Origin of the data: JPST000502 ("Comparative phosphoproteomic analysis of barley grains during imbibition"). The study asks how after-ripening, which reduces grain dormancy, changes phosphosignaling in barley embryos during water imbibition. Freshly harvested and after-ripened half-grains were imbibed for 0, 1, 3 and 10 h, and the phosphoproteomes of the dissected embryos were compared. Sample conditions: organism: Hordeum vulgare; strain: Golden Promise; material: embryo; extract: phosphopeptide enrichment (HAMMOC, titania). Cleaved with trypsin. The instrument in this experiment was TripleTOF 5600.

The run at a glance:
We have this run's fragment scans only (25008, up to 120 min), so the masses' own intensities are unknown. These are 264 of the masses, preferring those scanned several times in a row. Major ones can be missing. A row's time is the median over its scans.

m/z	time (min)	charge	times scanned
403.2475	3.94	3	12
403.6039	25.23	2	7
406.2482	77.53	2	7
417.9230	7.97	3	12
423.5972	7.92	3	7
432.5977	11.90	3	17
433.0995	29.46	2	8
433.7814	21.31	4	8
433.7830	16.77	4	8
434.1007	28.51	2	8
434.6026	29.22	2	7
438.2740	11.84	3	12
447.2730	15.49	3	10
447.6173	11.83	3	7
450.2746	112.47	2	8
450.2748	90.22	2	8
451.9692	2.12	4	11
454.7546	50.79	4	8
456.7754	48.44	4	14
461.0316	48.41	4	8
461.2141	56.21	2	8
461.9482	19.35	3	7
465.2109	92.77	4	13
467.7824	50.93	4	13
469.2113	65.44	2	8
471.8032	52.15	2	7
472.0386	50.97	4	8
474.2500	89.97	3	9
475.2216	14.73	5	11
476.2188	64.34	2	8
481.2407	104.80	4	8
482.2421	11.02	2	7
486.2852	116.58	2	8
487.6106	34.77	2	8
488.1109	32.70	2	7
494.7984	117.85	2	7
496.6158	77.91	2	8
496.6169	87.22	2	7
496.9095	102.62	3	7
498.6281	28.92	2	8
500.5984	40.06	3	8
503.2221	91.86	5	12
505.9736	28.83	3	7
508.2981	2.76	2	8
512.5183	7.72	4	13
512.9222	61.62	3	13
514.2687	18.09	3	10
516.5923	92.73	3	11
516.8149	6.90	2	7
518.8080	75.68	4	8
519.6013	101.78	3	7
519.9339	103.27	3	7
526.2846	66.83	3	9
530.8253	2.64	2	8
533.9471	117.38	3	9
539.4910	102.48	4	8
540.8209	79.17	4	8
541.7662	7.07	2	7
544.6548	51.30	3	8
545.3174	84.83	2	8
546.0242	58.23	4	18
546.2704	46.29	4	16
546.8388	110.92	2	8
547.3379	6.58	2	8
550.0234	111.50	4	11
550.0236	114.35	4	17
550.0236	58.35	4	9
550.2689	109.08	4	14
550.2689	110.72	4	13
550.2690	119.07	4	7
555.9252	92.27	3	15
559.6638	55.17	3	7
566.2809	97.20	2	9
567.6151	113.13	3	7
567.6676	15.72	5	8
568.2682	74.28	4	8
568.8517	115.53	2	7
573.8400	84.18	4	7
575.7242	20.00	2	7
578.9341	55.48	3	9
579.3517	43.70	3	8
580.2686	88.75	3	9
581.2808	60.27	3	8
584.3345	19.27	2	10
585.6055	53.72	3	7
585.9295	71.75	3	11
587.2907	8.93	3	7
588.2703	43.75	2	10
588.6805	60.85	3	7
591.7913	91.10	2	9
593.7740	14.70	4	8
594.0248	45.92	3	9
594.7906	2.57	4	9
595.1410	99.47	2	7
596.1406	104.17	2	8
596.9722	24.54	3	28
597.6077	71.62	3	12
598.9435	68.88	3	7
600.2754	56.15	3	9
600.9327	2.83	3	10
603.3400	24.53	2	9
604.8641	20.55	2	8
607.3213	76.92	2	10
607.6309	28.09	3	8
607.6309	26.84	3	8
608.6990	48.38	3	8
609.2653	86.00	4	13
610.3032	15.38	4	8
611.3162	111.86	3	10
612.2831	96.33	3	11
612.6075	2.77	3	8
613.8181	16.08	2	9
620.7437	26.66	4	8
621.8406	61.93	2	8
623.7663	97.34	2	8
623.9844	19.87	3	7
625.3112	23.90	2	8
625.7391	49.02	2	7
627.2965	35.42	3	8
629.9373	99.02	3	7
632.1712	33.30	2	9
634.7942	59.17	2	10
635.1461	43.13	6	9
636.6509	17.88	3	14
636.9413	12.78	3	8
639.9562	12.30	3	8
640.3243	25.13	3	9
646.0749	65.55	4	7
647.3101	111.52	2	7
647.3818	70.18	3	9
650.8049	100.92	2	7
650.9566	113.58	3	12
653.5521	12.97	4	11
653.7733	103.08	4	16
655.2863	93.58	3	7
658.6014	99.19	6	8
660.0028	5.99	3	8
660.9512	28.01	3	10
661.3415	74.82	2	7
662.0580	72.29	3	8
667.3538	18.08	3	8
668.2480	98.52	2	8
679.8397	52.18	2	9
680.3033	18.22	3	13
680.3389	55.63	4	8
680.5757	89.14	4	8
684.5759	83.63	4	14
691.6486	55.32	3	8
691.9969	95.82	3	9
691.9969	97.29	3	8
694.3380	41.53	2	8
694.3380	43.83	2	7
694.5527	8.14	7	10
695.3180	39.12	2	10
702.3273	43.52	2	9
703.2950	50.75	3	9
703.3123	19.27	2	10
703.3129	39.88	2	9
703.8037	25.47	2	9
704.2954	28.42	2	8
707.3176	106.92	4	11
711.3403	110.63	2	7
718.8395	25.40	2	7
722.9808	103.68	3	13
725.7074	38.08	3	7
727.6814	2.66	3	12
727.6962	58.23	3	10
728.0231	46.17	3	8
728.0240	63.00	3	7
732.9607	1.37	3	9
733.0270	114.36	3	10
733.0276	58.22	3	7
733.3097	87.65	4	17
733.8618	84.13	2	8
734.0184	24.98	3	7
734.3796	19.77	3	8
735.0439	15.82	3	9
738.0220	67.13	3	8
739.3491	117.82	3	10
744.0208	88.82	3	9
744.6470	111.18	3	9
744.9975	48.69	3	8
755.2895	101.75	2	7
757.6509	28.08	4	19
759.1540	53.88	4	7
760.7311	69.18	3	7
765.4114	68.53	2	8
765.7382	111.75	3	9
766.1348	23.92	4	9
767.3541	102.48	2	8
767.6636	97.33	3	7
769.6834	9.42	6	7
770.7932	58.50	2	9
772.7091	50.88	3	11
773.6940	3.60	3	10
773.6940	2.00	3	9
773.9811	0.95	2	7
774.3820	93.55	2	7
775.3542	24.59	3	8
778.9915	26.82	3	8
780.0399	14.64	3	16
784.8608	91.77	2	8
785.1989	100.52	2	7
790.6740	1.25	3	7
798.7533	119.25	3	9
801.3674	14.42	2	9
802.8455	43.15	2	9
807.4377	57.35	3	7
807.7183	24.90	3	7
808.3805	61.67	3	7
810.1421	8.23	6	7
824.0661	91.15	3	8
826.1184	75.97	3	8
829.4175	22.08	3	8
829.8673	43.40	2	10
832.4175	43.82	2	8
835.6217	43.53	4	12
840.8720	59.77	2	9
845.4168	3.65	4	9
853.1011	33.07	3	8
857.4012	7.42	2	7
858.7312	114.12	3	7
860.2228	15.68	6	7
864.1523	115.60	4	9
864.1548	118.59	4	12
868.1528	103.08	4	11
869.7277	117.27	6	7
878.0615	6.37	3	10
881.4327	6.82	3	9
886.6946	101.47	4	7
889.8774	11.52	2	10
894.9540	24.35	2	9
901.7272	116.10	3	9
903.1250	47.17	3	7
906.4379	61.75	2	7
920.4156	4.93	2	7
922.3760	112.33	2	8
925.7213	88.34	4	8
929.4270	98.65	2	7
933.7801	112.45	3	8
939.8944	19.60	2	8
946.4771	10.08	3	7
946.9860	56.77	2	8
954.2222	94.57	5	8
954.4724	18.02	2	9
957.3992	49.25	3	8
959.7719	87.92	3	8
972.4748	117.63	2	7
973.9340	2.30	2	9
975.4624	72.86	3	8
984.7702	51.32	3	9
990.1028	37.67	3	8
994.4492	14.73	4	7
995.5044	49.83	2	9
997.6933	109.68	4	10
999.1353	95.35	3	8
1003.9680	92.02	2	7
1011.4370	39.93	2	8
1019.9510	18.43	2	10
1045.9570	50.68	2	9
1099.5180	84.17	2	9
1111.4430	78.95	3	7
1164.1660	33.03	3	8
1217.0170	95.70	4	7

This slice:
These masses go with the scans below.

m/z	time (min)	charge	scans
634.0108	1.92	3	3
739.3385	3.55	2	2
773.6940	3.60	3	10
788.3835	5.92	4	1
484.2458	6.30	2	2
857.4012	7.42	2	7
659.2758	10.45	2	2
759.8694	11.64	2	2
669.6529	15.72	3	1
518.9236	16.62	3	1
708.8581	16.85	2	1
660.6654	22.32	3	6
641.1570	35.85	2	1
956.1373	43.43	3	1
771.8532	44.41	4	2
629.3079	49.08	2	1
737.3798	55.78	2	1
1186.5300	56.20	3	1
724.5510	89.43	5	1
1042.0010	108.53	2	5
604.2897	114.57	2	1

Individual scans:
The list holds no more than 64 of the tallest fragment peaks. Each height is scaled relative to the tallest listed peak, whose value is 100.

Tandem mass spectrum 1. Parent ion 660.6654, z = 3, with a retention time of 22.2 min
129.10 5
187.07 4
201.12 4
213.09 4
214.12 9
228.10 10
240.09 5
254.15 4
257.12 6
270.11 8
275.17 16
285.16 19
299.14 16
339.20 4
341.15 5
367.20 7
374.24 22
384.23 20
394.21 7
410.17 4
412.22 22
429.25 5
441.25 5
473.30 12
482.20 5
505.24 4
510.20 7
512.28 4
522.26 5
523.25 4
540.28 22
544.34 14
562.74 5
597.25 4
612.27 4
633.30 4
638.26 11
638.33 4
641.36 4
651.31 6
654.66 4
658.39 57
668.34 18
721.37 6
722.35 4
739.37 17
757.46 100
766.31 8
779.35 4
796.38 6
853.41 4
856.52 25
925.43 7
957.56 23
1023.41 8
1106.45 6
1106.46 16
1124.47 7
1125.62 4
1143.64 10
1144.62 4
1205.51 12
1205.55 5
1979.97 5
Candidates, best first:
1. TGS(ph)ALQQAGETVVNAVVGAK (prob. 60%)
2. T(ph)GSALQQAGETVVNAVVGAK (prob. 40%)
Identified fragments, assuming the first:
757.46 → y(8)
658.39 → y(7)
856.52 → y(9)
957.56 → y(10)
412.22 → b(5)-H3PO4
374.24 → y(4)
540.28 → b(6)-H3PO4
384.23 → internal VVNA
285.16 → internal VNA
668.34 → b(7)-H3PO4
739.37 → b(8)-H3PO4
299.14 → b(4)-H3PO4
275.17 → y(3)
544.34 → y(6)
473.30 → y(5)
1205.51 → b(12)-H2O
638.26 → b(6)
1143.64 → y(12)
228.10 → b(3)-H3PO4
214.12 → internal VN
766.31 → b(7)
1023.41 → b(10)
1124.47 → b(11)
510.20 → b(5)
925.43 → b(10)-H3PO4
796.38 → b(9)-H3PO4
1106.45 → b(11)-H2O
257.12 → internal QQ
129.10 → y(1)-H2O
482.20 → a(5)
1979.97 → parent
187.07 → internal GE
641.36 → y(7)-NH3
1125.62 → y(12)-H2O
201.12 → y(2)-NH3
654.66 → parent-H2O 3+

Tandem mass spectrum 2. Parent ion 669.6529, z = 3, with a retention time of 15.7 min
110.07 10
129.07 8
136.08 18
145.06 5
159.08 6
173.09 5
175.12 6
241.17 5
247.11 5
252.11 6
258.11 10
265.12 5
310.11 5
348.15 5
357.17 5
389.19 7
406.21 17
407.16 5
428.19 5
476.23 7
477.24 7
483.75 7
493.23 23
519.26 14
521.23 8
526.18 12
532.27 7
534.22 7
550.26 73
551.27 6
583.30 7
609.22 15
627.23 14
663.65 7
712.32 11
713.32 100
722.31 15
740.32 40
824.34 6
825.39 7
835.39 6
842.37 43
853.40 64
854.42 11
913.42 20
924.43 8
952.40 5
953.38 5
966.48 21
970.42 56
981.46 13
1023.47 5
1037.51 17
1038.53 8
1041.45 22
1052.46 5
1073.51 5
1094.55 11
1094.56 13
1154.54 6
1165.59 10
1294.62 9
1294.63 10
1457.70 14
Candidates, best first:
1. SEGHDTIILAGAEYGSGSSR (prob. 99%)
Identified fragments:
713.32 → y(7)
550.26 → y(6)
853.40 → b(8)
970.42 → y(10)
842.37 → y(8)
740.32 → b(7)
493.23 → y(5)
1041.45 → y(11)
966.48 → b(9)
913.42 → y(9)
136.08 → imm(Y)
406.21 → y(4)
1037.51 → b(10)
609.22 → b(6)-H2O
722.31 → b(7)-H2O
1457.70 → b(14)
519.26 → b(10) 2+
627.23 → b(6)
526.18 → b(5)
1094.55 → b(11)
712.32 → a(7)
110.07 → imm(H)
1165.59 → b(12)
1294.63 → b(13)
521.23 → y(11) 2+
483.75 → b(9) 2+
583.30 → b(12) 2+
663.65 → parent-H2O 3+
824.34 → y(8)-H2O
1154.54 → y(12)
175.12 → y(1)
835.39 → b(8)-H2O
952.40 → y(10)-H2O
953.38 → y(10)-NH3
1023.47 → y(11)-H2O
357.17 → y(7) 2+

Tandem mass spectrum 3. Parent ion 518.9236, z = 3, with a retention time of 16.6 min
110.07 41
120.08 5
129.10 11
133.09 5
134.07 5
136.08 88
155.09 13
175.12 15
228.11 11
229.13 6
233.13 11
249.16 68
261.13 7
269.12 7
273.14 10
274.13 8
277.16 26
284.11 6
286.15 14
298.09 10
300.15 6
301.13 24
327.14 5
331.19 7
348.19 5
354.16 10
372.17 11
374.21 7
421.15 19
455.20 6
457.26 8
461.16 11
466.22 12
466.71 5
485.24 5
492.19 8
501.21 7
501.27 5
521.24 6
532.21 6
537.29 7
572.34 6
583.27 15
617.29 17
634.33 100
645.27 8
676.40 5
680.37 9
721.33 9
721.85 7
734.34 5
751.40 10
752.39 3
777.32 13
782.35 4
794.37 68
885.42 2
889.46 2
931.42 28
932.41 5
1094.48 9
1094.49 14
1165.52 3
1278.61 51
Candidates, best first:
1. LYLAYHC(cam)PYAQR (prob. 99%)
Identified fragments:
634.33 → y(5)
136.08 → imm(Y)
249.16 → a(2)
794.37 → y(6)
1278.61 → y(10)
110.07 → imm(H)
931.42 → y(7)
277.16 → b(2)
301.13 → internal YH
421.15 → internal C(cam)PY
617.29 → y(5)-NH3
175.12 → y(1)
583.27 → y(9) 2+
286.15 → y(2)-NH3
466.22 → y(7) 2+
372.17 → internal AYH
461.16 → internal YHC(cam)
721.33 → y(11) 2+
1094.48 → y(8)
492.19 → internal C(cam)PYA
537.29 → y(4)
261.13 → internal PY
374.21 → y(3)
348.19 → internal YLA
1165.52 → y(9)

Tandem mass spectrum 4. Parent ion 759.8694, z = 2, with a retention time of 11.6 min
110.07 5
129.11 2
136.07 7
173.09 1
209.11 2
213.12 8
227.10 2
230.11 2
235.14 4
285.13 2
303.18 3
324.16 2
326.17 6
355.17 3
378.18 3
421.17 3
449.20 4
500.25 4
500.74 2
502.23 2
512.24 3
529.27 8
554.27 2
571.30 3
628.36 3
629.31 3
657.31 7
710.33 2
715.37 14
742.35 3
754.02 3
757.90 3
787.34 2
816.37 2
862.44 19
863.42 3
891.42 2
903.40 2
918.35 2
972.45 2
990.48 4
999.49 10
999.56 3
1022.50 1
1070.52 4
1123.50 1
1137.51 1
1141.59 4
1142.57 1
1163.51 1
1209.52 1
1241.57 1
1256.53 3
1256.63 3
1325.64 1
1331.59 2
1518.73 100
Candidates, best first:
1. YVDAAHFSVPEGAR (prob. 99%)
Identified fragments:
1518.73 → parent
862.44 → y(8)
715.37 → y(7)
999.49 → y(9)
529.27 → y(5)
657.31 → b(6)
136.07 → imm(Y)
326.17 → internal VPE
110.07 → imm(H)
990.48 → b(9)
1070.52 → y(10)
449.20 → b(4)
500.25 → y(9) 2+
235.14 → a(2)
1141.59 → y(11)
303.18 → y(3)
512.24 → y(5)-NH3
629.31 → a(6)
571.30 → y(11) 2+
502.23 → b(5)-H2O
972.45 → b(9)-H2O

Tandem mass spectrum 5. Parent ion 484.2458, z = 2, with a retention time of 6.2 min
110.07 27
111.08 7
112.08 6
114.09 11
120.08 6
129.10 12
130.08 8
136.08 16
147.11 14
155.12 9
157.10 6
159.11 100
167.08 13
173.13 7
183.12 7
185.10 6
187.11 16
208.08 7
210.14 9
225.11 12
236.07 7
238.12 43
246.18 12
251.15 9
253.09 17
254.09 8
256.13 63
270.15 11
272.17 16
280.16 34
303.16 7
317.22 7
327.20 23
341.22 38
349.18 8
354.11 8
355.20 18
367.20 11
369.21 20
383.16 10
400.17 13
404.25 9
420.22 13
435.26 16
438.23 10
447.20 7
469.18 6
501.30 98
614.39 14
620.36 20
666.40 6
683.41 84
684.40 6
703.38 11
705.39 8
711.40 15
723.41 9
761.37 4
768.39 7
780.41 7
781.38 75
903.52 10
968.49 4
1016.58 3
Candidates, best first:
1. SVS(ph)LPSAVK (prob. 99%)
Identified fragments:
159.11 → a(2)
501.30 → y(5)
683.41 → y(7)-H3PO4
781.38 → y(7)
256.13 → b(3)-H3PO4
369.21 → b(4)-H3PO4
435.26 → parent-H3PO4 2+
187.11 → b(2)
147.11 → y(1)
614.39 → y(6)
129.10 → y(1)-H2O
246.18 → y(2)
404.25 → y(4)
251.15 → y(5) 2+
723.41 → b(8)-H3PO4
354.11 → b(3)
317.22 → y(3)

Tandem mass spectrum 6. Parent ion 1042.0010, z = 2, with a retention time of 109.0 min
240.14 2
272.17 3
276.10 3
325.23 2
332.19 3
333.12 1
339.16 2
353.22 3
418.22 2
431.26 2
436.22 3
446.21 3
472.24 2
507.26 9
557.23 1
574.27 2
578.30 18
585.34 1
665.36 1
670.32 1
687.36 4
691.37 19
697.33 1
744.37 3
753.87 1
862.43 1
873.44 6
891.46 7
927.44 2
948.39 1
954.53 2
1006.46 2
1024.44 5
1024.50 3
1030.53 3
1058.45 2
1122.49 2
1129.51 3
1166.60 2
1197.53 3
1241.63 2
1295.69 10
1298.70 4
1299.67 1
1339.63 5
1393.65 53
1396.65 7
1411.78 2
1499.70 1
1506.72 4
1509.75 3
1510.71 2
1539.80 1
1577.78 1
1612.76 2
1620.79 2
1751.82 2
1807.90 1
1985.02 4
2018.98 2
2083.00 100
Candidates, best first:
1. M(ox)QGIQLGPIAS(ph)PESFVQGK (prob. 99%)
Identified fragments:
2083.00 → parent
1396.65 → y(13)
891.46 → y(8)
873.44 → y(8)-H2O
1339.63 → y(12)
687.36 → b(6)
446.21 → b(4)
1509.75 → y(14)
1129.51 → y(10)
744.37 → b(7)
332.19 → y(3)
276.10 → b(2)
574.27 → b(5)
1058.45 → y(9)
1751.82 → b(16)
1241.63 → y(12)-H3PO4
431.26 → y(4)
1411.78 → y(14)-H3PO4
418.22 → a(4)
1620.79 → y(15)-NH3
954.53 → b(9)
665.36 → y(6)
1539.80 → y(15)-H3PO4
557.23 → b(5)-NH3
333.12 → b(3)
670.32 → y(12) 2+
1807.90 → y(17)

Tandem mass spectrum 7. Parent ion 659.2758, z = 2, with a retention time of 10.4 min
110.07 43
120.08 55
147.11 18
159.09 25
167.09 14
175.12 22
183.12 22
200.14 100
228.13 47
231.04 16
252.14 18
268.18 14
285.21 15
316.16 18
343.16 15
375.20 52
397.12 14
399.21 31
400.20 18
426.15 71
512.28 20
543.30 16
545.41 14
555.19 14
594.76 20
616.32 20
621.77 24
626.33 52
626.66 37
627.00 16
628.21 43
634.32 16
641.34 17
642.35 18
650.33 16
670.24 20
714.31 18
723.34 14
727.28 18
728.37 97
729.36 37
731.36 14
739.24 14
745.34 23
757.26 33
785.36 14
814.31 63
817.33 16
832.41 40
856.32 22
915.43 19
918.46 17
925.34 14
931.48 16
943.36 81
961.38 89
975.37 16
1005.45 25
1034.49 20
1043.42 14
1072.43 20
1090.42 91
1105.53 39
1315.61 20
Candidates, best first:
1. NLFSVSDC(gsh)K (prob. 90%)
Identified fragments:
200.14 → a(2)
1090.42 → y(7)
943.36 → y(6)
120.08 → imm(F)
375.20 → b(3)
228.13 → b(2)
757.26 → y(4)
745.34 → b(7)-H2O
856.32 → y(5)
1072.43 → y(7)-H2O
147.11 → y(1)
543.30 → b(5)-H2O
739.24 → y(4)-H2O
555.19 → y(2)
925.34 → y(6)-H2O

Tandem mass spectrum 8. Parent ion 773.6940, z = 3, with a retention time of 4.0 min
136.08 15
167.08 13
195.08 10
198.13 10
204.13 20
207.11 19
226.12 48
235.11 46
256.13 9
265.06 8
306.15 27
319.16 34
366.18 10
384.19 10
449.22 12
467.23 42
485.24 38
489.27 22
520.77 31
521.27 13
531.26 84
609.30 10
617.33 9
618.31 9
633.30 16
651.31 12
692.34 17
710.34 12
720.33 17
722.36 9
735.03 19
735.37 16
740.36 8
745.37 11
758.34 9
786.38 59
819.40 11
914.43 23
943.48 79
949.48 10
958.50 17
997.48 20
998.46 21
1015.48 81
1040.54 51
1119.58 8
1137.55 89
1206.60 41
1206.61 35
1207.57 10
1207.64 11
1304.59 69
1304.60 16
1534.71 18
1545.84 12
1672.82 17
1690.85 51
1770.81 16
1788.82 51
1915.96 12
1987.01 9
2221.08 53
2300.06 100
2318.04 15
Candidates, best first:
1. YAAPQPGTGATPS(ph)PPTQQAVDGK (prob. 99%)
Identified fragments:
531.26 → b(5)
1015.48 → b(11)
943.48 → y(9)
1304.59 → y(12)
786.38 → b(8)
1040.54 → y(10)
1788.82 → y(18)
1690.85 → y(18)-H3PO4
226.12 → internal PQ
235.11 → b(2)
485.24 → internal PGTGAT
1206.61 → y(12)-H3PO4
319.16 → y(3)
520.77 → y(10) 2+
306.15 → b(3)
914.43 → b(10)
489.27 → y(5)
998.46 → b(11)-NH3
997.48 → b(11)-H2O
204.13 → y(2)
207.11 → a(2)
1770.81 → y(18)-H2O
136.08 → imm(Y)
1915.96 → y(20)-H3PO4
745.37 → y(7)
384.19 → internal QPGT
198.13 → internal PQ-CO
758.34 → y(15)-H2O 2+
1987.01 → y(21)-H3PO4
617.33 → y(6)

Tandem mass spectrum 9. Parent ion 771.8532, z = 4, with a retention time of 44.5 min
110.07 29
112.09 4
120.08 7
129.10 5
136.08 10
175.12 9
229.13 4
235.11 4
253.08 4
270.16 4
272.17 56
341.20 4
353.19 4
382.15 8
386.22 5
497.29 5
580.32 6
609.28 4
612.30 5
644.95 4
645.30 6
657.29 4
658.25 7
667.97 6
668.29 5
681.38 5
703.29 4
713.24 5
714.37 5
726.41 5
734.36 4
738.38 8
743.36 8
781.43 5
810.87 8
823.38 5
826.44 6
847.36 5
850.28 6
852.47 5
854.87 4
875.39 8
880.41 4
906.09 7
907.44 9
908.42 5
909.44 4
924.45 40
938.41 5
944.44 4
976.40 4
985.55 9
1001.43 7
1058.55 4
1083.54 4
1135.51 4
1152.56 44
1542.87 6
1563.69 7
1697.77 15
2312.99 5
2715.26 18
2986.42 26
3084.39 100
Candidates, best first:
1. RFLYTGADLDHSEDEHDFIVERS(ph)PR (prob. 50%)
2. RFIYTGADLDHSEDEHDFIVERS(ph)PR (prob. 50%)
Identified fragments, assuming the first:
3084.39 → parent
272.17 → y(2)
1152.56 → b(10)
924.45 → b(8)
110.07 → imm(H)
2715.26 → b(23)-H3PO4
1697.77 → y(14)-H3PO4
136.08 → imm(Y)
907.44 → b(8)-NH3
175.12 → y(1)
985.55 → y(8)-H3PO4
810.87 → b(14) 2+
738.38 → b(6)
875.39 → b(15) 2+
120.08 → imm(F)
1001.43 → b(17) 2+
580.32 → b(4)
667.97 → b(17) 3+
938.41 → b(23) 3+
823.38 → y(6)
497.29 → y(4)-H3PO4
681.38 → b(5)
1083.54 → y(8)
112.09 → imm(R-NH3)
341.20 → b(5) 2+
644.95 → y(15) 3+
854.87 → y(13) 2+

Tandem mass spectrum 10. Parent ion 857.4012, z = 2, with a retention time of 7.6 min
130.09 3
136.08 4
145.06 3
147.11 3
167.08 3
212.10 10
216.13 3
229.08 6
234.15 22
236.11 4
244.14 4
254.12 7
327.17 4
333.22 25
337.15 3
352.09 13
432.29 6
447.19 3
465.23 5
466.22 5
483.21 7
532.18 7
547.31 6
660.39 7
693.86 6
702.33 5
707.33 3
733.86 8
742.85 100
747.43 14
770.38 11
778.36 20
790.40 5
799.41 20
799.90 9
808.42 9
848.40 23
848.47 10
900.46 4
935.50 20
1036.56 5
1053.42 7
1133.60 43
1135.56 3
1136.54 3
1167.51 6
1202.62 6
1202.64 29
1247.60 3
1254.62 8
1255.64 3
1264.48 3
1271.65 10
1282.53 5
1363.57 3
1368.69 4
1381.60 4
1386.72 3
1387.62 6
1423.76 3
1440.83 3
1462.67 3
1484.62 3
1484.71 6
Candidates, best first:
1. GTAPSS(ph)PTSTSLDVVSK (prob. 95%)
Identified fragments:
742.85 → y(14) 2+
1133.60 → y(11)
333.22 → y(3)
848.40 → parent-H2O 2+
234.15 → y(2)
778.36 → y(15) 2+
935.50 → y(9)
747.43 → y(7)
212.10 → b(3)-H2O
848.47 → y(8)
808.42 → parent-H3PO4 2+
733.86 → y(14)-H2O 2+
660.39 → y(6)
1484.71 → y(14)
1387.62 → y(13)
547.31 → y(5)
693.86 → y(14)-H3PO4 2+
1167.51 → b(12)
1202.62 → y(12)-H3PO4
432.29 → y(4)
1036.56 → y(10)
1282.53 → b(13)
327.17 → b(4)
1381.60 → b(14)
1363.57 → b(14)-H2O
1462.67 → b(15)-H2O
130.09 → y(1)-NH3
216.13 → y(2)-H2O
1386.72 → y(14)-H3PO4

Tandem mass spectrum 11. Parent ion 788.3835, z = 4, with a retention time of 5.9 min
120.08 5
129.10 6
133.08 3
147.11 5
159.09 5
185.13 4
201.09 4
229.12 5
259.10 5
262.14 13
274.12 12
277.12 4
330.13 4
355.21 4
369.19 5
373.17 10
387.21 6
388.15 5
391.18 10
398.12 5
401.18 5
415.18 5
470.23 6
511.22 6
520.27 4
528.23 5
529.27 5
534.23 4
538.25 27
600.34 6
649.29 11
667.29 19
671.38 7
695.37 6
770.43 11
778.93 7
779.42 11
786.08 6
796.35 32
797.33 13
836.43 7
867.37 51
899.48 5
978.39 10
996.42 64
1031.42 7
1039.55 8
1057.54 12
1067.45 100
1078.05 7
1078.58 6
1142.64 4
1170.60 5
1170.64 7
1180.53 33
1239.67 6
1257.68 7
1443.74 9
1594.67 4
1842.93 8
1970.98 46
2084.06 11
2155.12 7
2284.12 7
Candidates, best first:
1. KKVEDAVEGTISWLDGNQLAEAEEFEDK (prob. 99%)
Identified fragments:
1067.45 → y(9)
996.42 → y(8)
867.37 → y(7)
1970.98 → b(18)
1180.53 → y(10)
796.35 → y(6)
538.25 → y(4)
667.29 → y(5)
262.14 → y(2)
1057.54 → b(10)
274.12 → internal SW
770.43 → b(7)
649.29 → y(5)-H2O
2084.06 → b(19)
978.39 → y(8)-H2O
391.18 → y(3)
373.17 → y(3)-H2O
1443.74 → b(13)
1842.93 → b(17)
1039.55 → b(10)-H2O
1170.64 → b(11)
2284.12 → b(21)
778.93 → b(14) 2+
1257.68 → b(12)
836.43 → b(15) 2+
1078.05 → b(20) 2+
671.38 → b(6)
2155.12 → b(20)
695.37 → b(19) 3+
129.10 → b(2) 2+
600.34 → b(5)
1239.67 → b(12)-H2O
415.18 → internal VEDA
229.12 → internal VE
899.48 → b(8)
147.11 → y(1)
159.09 → imm(W)
120.08 → imm(F)
529.27 → b(10) 2+
201.09 → internal AE
277.12 → internal EF
185.13 → internal LA
330.13 → internal EAE
520.27 → b(10)-H2O 2+
534.23 → y(9) 2+
1594.67 → y(14)

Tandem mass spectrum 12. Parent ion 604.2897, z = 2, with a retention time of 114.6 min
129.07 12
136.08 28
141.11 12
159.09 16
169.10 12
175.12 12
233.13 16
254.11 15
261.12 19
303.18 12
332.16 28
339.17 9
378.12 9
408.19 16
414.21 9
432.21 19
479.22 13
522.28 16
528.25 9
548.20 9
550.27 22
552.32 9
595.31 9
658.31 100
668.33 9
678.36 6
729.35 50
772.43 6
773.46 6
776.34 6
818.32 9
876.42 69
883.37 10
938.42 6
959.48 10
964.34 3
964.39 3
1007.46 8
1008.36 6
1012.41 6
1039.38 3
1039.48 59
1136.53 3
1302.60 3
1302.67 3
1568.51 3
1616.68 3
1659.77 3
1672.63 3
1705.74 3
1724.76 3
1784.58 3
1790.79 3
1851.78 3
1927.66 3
Candidates, best first:
1. APYFAPEEGAR (prob. 99%)
Identified fragments:
658.31 → y(6)
876.42 → y(8)
1039.48 → y(9)
729.35 → y(7)
136.08 → imm(Y)
332.16 → b(3)
550.27 → b(5)
408.19 → internal PYF
303.18 → y(3)
129.07 → internal GA
169.10 → b(2)
175.12 → y(1)
414.21 → y(4)-H2O
1136.53 → y(10)

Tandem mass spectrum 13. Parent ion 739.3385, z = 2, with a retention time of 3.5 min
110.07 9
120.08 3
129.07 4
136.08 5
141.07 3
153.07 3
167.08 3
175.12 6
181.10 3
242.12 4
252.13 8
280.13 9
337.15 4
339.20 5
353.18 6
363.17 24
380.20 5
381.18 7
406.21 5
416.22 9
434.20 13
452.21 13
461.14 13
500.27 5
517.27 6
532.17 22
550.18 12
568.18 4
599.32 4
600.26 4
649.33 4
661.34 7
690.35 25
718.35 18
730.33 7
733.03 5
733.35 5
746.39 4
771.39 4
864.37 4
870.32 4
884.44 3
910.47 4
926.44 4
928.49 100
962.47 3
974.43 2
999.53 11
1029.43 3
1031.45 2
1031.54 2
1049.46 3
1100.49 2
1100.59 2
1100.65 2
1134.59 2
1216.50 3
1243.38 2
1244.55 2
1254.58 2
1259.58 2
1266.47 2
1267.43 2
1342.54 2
Candidates, best first:
1. (ac)-AS(ph)PTAPLGGSTPSGR (prob. 99%)
Identified fragments:
928.49 → y(10)
690.35 → parent-H3PO4 2+
532.17 → b(5)-H2O
718.35 → y(8)
461.14 → b(4)-H2O
452.21 → b(5)-H3PO4
550.18 → b(5)
999.53 → y(11)
416.22 → y(9) 2+
280.13 → b(3)-H3PO4
381.18 → b(4)-H3PO4
730.33 → parent-H2O 2+
175.12 → y(1)
517.27 → y(5)
500.27 → y(11) 2+
599.32 → y(13) 2+
910.47 → y(10)-H2O
242.12 → internal PSG
1100.59 → y(12)

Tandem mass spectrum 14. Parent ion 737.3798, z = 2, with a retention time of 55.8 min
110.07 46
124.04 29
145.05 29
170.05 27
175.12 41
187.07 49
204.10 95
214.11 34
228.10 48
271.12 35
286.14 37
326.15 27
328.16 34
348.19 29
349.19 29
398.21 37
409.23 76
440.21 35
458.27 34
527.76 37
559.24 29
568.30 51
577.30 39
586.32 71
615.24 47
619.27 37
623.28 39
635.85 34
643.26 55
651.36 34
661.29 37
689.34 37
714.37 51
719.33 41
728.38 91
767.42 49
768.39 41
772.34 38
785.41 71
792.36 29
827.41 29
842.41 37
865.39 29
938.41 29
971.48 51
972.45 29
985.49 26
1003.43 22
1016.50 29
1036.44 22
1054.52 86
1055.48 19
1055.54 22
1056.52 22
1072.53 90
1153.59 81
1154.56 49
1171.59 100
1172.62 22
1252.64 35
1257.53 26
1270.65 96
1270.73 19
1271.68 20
Candidates, best first:
1. TGSVLQQAGETVVNA (prob. 99%)
Identified fragments:
1171.59 → b(12)
1270.65 → b(13)
204.10 → y(2)
728.38 → parent-H2O 2+
1072.53 → b(11)
1054.52 → b(11)-H2O
1153.59 → b(12)-H2O
586.32 → b(6)
785.41 → b(8)
568.30 → b(6)-H2O
714.37 → b(7)
971.48 → b(10)
187.07 → y(2)-NH3
767.42 → b(8)-H2O
1154.56 → b(12)-NH3
228.10 → b(3)-H2O
768.39 → b(8)-NH3
286.14 → y(3)-NH3
689.34 → y(7)
1252.64 → b(13)-H2O
328.16 → internal QQA
458.27 → b(5)
1016.50 → y(10)
1055.48 → b(11)-NH3

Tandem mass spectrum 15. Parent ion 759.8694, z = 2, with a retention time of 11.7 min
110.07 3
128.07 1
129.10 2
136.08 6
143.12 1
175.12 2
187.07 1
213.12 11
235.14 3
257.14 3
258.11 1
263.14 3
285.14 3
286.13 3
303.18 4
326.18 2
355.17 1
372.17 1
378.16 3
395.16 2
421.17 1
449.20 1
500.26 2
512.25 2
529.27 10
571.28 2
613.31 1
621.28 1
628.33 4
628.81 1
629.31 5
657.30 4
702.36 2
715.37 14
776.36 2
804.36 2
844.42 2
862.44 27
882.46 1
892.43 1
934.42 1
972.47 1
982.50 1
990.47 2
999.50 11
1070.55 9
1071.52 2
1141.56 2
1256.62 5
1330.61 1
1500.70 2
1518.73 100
Same precursor as scan 4 and at about the same time. Shared peaks include that scan's b(6), b(9), y(3), y(5), y(7), y(8), y(9) and y(9) 2+.
Candidates, best first:
1. YVDAAHFSVPEGAR (prob. 99%)
Identified fragments:
1518.73 → parent
862.44 → y(8)
715.37 → y(7)
999.50 → y(9)
529.27 → y(5)
1070.55 → y(10)
136.08 → imm(Y)
1256.62 → y(12)
629.31 → a(6)
657.30 → b(6)
628.33 → y(6)
303.18 → y(3)
110.07 → imm(H)
378.16 → b(3)
235.14 → a(2)
263.14 → b(2)
285.14 → internal HF
500.26 → y(9) 2+
804.36 → b(7)
990.47 → b(9)
1141.56 → y(11)
571.28 → y(11) 2+
175.12 → y(1)
512.25 → y(5)-NH3
844.42 → y(8)-H2O
628.81 → y(12) 2+
972.47 → b(9)-H2O
449.20 → b(4)
187.07 → internal DA

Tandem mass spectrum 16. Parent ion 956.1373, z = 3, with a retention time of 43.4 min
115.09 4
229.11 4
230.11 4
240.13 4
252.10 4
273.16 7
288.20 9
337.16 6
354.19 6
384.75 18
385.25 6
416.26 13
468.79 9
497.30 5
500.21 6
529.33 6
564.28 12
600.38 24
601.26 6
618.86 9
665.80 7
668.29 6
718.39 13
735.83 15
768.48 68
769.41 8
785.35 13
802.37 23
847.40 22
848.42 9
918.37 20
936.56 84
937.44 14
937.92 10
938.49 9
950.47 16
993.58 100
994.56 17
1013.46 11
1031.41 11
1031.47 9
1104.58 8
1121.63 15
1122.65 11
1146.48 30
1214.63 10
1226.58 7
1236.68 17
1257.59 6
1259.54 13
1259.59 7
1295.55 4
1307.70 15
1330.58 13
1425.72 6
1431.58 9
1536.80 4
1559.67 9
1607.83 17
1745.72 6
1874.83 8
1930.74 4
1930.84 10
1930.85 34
Candidates, best first:
1. VSSSY(ph)SNLLDLATGAADQGPAPAALGALR (prob. 80%)
2. something unlisted (prob. 20%)
Identified fragments:
993.58 → y(11)
936.56 → y(10)
768.48 → y(8)
1146.48 → b(10)
600.38 → y(6)
918.37 → b(8)
1236.68 → y(13)
1607.83 → y(18)
950.47 → parent-NH3 3+
1121.63 → y(12)
1307.70 → y(14)
1259.54 → b(11)
416.26 → y(4)
718.39 → y(16) 2+
1330.58 → b(12)
1930.84 → b(19)
288.20 → y(2)
468.79 → y(10) 2+
1559.67 → b(15)
497.30 → y(11) 2+
1536.80 → y(17)

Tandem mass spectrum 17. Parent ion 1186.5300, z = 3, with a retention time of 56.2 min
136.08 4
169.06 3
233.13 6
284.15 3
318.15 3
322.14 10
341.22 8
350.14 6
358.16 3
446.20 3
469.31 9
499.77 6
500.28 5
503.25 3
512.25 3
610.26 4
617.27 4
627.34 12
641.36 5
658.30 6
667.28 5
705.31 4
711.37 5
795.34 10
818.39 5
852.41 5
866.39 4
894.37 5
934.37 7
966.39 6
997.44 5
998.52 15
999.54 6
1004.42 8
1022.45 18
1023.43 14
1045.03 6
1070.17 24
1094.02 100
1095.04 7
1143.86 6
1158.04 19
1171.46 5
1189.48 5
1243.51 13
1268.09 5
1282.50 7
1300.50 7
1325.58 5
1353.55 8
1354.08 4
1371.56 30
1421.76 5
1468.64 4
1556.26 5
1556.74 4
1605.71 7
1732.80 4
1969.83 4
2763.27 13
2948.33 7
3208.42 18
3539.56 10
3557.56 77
Candidates, best first:
1. (ac)-SGYPYGGAGGGGGYGAPPPYGSS(ph)PAPSAPPYGDKPPK (prob. 80%)
2. (ac)-SGYPYGGAGGGGGYGAPPPYGS(ph)SPAPSAPPYGDKPPK (prob. 10%)
3. (ac)-SGYPYGGAGGGGGYGAPPPY(ph)GSSPAPSAPPYGDKPPK (prob. 10%)
Identified fragments, assuming the first:
1094.02 → y(21) 2+
1371.56 → b(16)
1158.04 → y(23) 2+
3208.42 → y(34)
998.52 → y(9)
1023.43 → b(12)
2763.27 → y(29)
1243.51 → b(14)
627.34 → y(12) 2+
322.14 → a(3)
795.34 → b(8)
469.31 → y(4)
341.22 → y(3)
1353.55 → b(16)-H2O
1300.50 → b(15)
1282.50 → b(15)-H2O
2948.33 → y(32)
1045.03 → y(21)-H3PO4 2+
350.14 → b(3)
499.77 → y(9) 2+
966.39 → b(11)
1421.76 → y(14)
641.36 → y(6)
1268.09 → y(25) 2+
667.28 → b(6)
711.37 → y(14) 2+
136.08 → imm(Y)
610.26 → b(5)
1468.64 → b(17)
1732.80 → y(17)
1969.83 → b(22)
169.06 → b(2)-H2O

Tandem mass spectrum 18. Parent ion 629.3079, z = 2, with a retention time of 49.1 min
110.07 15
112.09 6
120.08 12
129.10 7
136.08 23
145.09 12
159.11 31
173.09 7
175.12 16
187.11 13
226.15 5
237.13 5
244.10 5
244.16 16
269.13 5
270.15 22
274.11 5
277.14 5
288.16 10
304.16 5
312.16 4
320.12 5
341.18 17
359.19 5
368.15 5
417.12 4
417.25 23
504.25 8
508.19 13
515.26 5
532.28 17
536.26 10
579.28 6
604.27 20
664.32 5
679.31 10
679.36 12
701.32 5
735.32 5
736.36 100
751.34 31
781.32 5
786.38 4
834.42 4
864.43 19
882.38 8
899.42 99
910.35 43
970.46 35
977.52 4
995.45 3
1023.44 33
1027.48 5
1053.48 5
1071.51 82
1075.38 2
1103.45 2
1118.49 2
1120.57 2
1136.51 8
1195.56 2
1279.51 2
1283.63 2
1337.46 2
Candidates, best first:
1. SVTAYGFDLER (prob. 99%)
Identified fragments:
736.36 → y(6)
899.42 → y(7)
1071.51 → y(9)
970.46 → y(8)
159.11 → a(2)
136.08 → imm(Y)
417.25 → y(3)
270.15 → b(3)-H2O
341.18 → b(4)-H2O
532.28 → y(4)
175.12 → y(1)
187.11 → b(2)
120.08 → imm(F)
536.26 → y(9) 2+
504.25 → b(5)-H2O
579.28 → b(6)
359.19 → b(4)
304.16 → y(2)
320.12 → internal GFD

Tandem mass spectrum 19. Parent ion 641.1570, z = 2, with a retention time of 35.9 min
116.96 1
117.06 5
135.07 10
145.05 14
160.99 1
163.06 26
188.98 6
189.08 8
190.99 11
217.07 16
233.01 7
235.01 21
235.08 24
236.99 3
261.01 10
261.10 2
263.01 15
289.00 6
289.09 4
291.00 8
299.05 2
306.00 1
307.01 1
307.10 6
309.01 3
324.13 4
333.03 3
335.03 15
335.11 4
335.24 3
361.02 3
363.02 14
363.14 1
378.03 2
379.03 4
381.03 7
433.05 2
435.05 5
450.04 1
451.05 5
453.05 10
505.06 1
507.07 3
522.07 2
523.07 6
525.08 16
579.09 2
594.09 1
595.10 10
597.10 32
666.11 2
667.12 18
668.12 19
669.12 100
Candidates, best first: no peptide assigned

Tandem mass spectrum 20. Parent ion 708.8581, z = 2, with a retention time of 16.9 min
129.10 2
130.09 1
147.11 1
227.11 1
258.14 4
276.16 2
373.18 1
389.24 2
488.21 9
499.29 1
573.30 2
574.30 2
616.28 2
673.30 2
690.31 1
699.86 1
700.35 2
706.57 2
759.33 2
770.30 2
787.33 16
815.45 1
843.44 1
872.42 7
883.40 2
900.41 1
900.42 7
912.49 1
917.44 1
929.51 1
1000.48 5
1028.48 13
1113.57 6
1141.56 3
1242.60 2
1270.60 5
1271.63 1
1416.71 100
Candidates, best first:
1. SREDQGNIQIEK (prob. 99%)
Identified fragments:
1416.71 → parent
787.33 → b(7)
1028.48 → b(9)
488.21 → b(4)
900.42 → b(8)
872.42 → a(8)
1113.57 → a(10)
1000.48 → a(9)
1270.60 → b(11)
258.14 → y(2)-H2O
1141.56 → b(10)
389.24 → y(3)
616.28 → b(5)
276.16 → y(2)
673.30 → b(6)
770.30 → b(7)-NH3
1242.60 → a(11)
700.35 → parent-NH3 2+
129.10 → y(1)-H2O
883.40 → b(8)-NH3
147.11 → y(1)
227.11 → b(2)-NH3
130.09 → y(1)-NH3
929.51 → y(8)
373.18 → b(3)
499.29 → y(4)-H2O
699.86 → parent-H2O 2+
912.49 → y(8)-NH3

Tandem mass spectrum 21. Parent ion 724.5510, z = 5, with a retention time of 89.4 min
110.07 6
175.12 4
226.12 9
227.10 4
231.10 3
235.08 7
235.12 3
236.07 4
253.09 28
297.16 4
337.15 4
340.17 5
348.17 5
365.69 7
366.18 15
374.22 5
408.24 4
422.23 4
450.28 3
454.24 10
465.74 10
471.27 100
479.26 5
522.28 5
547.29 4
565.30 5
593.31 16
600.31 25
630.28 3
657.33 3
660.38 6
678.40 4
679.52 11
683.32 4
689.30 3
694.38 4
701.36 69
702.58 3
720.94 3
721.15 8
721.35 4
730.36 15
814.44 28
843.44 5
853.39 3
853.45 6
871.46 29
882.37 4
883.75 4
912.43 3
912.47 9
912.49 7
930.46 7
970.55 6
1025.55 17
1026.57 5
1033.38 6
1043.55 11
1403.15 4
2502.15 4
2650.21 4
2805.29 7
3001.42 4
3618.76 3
Candidates, best first:
1. DHILNHLSIPAAC(gsh)FTHPEISM(ox)VGLTEPQAR (prob. 70%)
2. something unlisted (prob. 30%)
Identified fragments:
471.27 → y(4)
701.36 → y(6)
871.46 → y(8)
814.44 → y(7)
253.09 → b(2)
600.31 → y(5)
1025.55 → b(9)-H2O
593.31 → b(5)
730.36 → b(6)
366.18 → b(3)
1043.55 → b(9)
465.74 → b(8) 2+
454.24 → y(4)-NH3
912.47 → b(8)-H2O
226.12 → internal PQ
721.15 → parent-NH3 5+
930.46 → b(8)
2805.29 → b(23)
235.08 → b(2)-H2O
365.69 → b(6) 2+
970.55 → y(9)
110.07 → imm(H)
853.45 → y(8)-H2O
479.26 → b(4)
843.44 → b(7)
348.17 → b(3)-H2O
522.28 → b(9) 2+
374.22 → y(3)
227.10 → internal PE
2502.15 → b(20)
1403.15 → b(23) 2+
422.23 → b(7) 2+
175.12 → y(1)
721.35 → parent-NH3 5+ 13C
883.75 → b(21) 3+
3001.42 → b(25)-H2O
297.16 → b(5) 2+
235.12 → internal HP
720.94 → parent-H2O 5+

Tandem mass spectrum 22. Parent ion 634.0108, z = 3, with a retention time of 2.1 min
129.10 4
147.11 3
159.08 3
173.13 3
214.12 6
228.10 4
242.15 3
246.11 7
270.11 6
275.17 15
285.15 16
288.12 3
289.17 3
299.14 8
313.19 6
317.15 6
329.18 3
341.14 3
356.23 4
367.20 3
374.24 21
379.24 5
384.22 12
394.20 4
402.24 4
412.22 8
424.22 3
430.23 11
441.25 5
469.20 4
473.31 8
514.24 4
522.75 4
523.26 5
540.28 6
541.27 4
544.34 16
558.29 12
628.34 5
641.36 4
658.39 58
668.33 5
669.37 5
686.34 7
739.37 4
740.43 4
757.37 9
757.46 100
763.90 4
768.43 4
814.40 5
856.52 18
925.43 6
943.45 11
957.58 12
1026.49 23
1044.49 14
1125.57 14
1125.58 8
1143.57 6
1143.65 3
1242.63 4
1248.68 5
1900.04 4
Candidates, best first:
1. TGSALQQAGETVVNAVVGAK (prob. 99%)
Identified fragments:
757.46 → y(8)
658.39 → y(7)
1026.49 → b(11)-H2O
374.24 → y(4)
856.52 → y(9)
285.15 → internal VNA
544.34 → y(6)
275.17 → y(3)
1044.49 → b(11)
1125.57 → b(12)-H2O
384.22 → internal VVNA
558.29 → b(6)
957.58 → y(10)
430.23 → b(5)
943.45 → b(10)
757.37 → b(8)
473.31 → y(5)
412.22 → b(5)-H2O
299.14 → b(4)-H2O
686.34 → b(7)
246.11 → b(3)
540.28 → b(6)-H2O
1143.57 → b(12)
317.15 → b(4)
313.19 → internal ALQ
214.12 → internal VN
925.43 → b(10)-H2O
270.11 → internal GET-H2O
379.24 → y(8) 2+
668.33 → b(7)-H2O
814.40 → b(9)
628.34 → parent-NH3 3+
228.10 → b(3)-H2O
129.10 → y(1)-H2O
356.23 → y(4)-H2O
541.27 → b(6)-NH3
641.36 → y(7)-NH3
740.43 → y(8)-NH3
739.37 → b(8)-H2O
1242.63 → b(13)
1143.65 → y(12)
147.11 → y(1)
329.18 → internal GSAL
159.08 → b(2)
288.12 → internal GET
242.15 → internal LQ

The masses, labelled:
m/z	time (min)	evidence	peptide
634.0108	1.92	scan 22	TGSALQQAGETVVNAVVGAK
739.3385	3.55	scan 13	(ac)-AS(ph)PTAPLGGSTPSGR
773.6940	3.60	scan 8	YAAPQPGTGATPS(ph)PPTQQAVDGK
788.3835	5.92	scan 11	KKVEDAVEGTISWLDGNQLAEAEEFEDK
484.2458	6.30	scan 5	SVS(ph)LPSAVK
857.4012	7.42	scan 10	GTAPSS(ph)PTSTSLDVVSK
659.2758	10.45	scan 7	NLFSVSDC(gsh)K
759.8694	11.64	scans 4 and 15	YVDAAHFSVPEGAR
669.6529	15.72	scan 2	SEGHDTIILAGAEYGSGSSR
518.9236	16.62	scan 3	LYLAYHC(cam)PYAQR
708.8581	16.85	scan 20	SREDQGNIQIEK
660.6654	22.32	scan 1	TGS(ph)ALQQAGETVVNAVVGAK (site uncertain)
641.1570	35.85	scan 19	no label
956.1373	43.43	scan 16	VSSSY(ph)SNLLDLATGAADQGPAPAALGALR (uncertain)
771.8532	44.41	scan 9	RFLYTGADLDHSEDEHDFIVERS(ph)PR (I or L uncertain)
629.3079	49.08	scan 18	SVTAYGFDLER
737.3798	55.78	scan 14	TGSVLQQAGETVVNA
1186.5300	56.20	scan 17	(ac)-SGYPYGGAGGGGGYGAPPPYGSS(ph)PAPSAPPYGDKPPK (site uncertain)
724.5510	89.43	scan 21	DHILNHLSIPAAC(gsh)FTHPEISM(ox)VGLTEPQAR (uncertain)
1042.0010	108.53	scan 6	M(ox)QGIQLGPIAS(ph)PESFVQGK
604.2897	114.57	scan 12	APYFAPEEGAR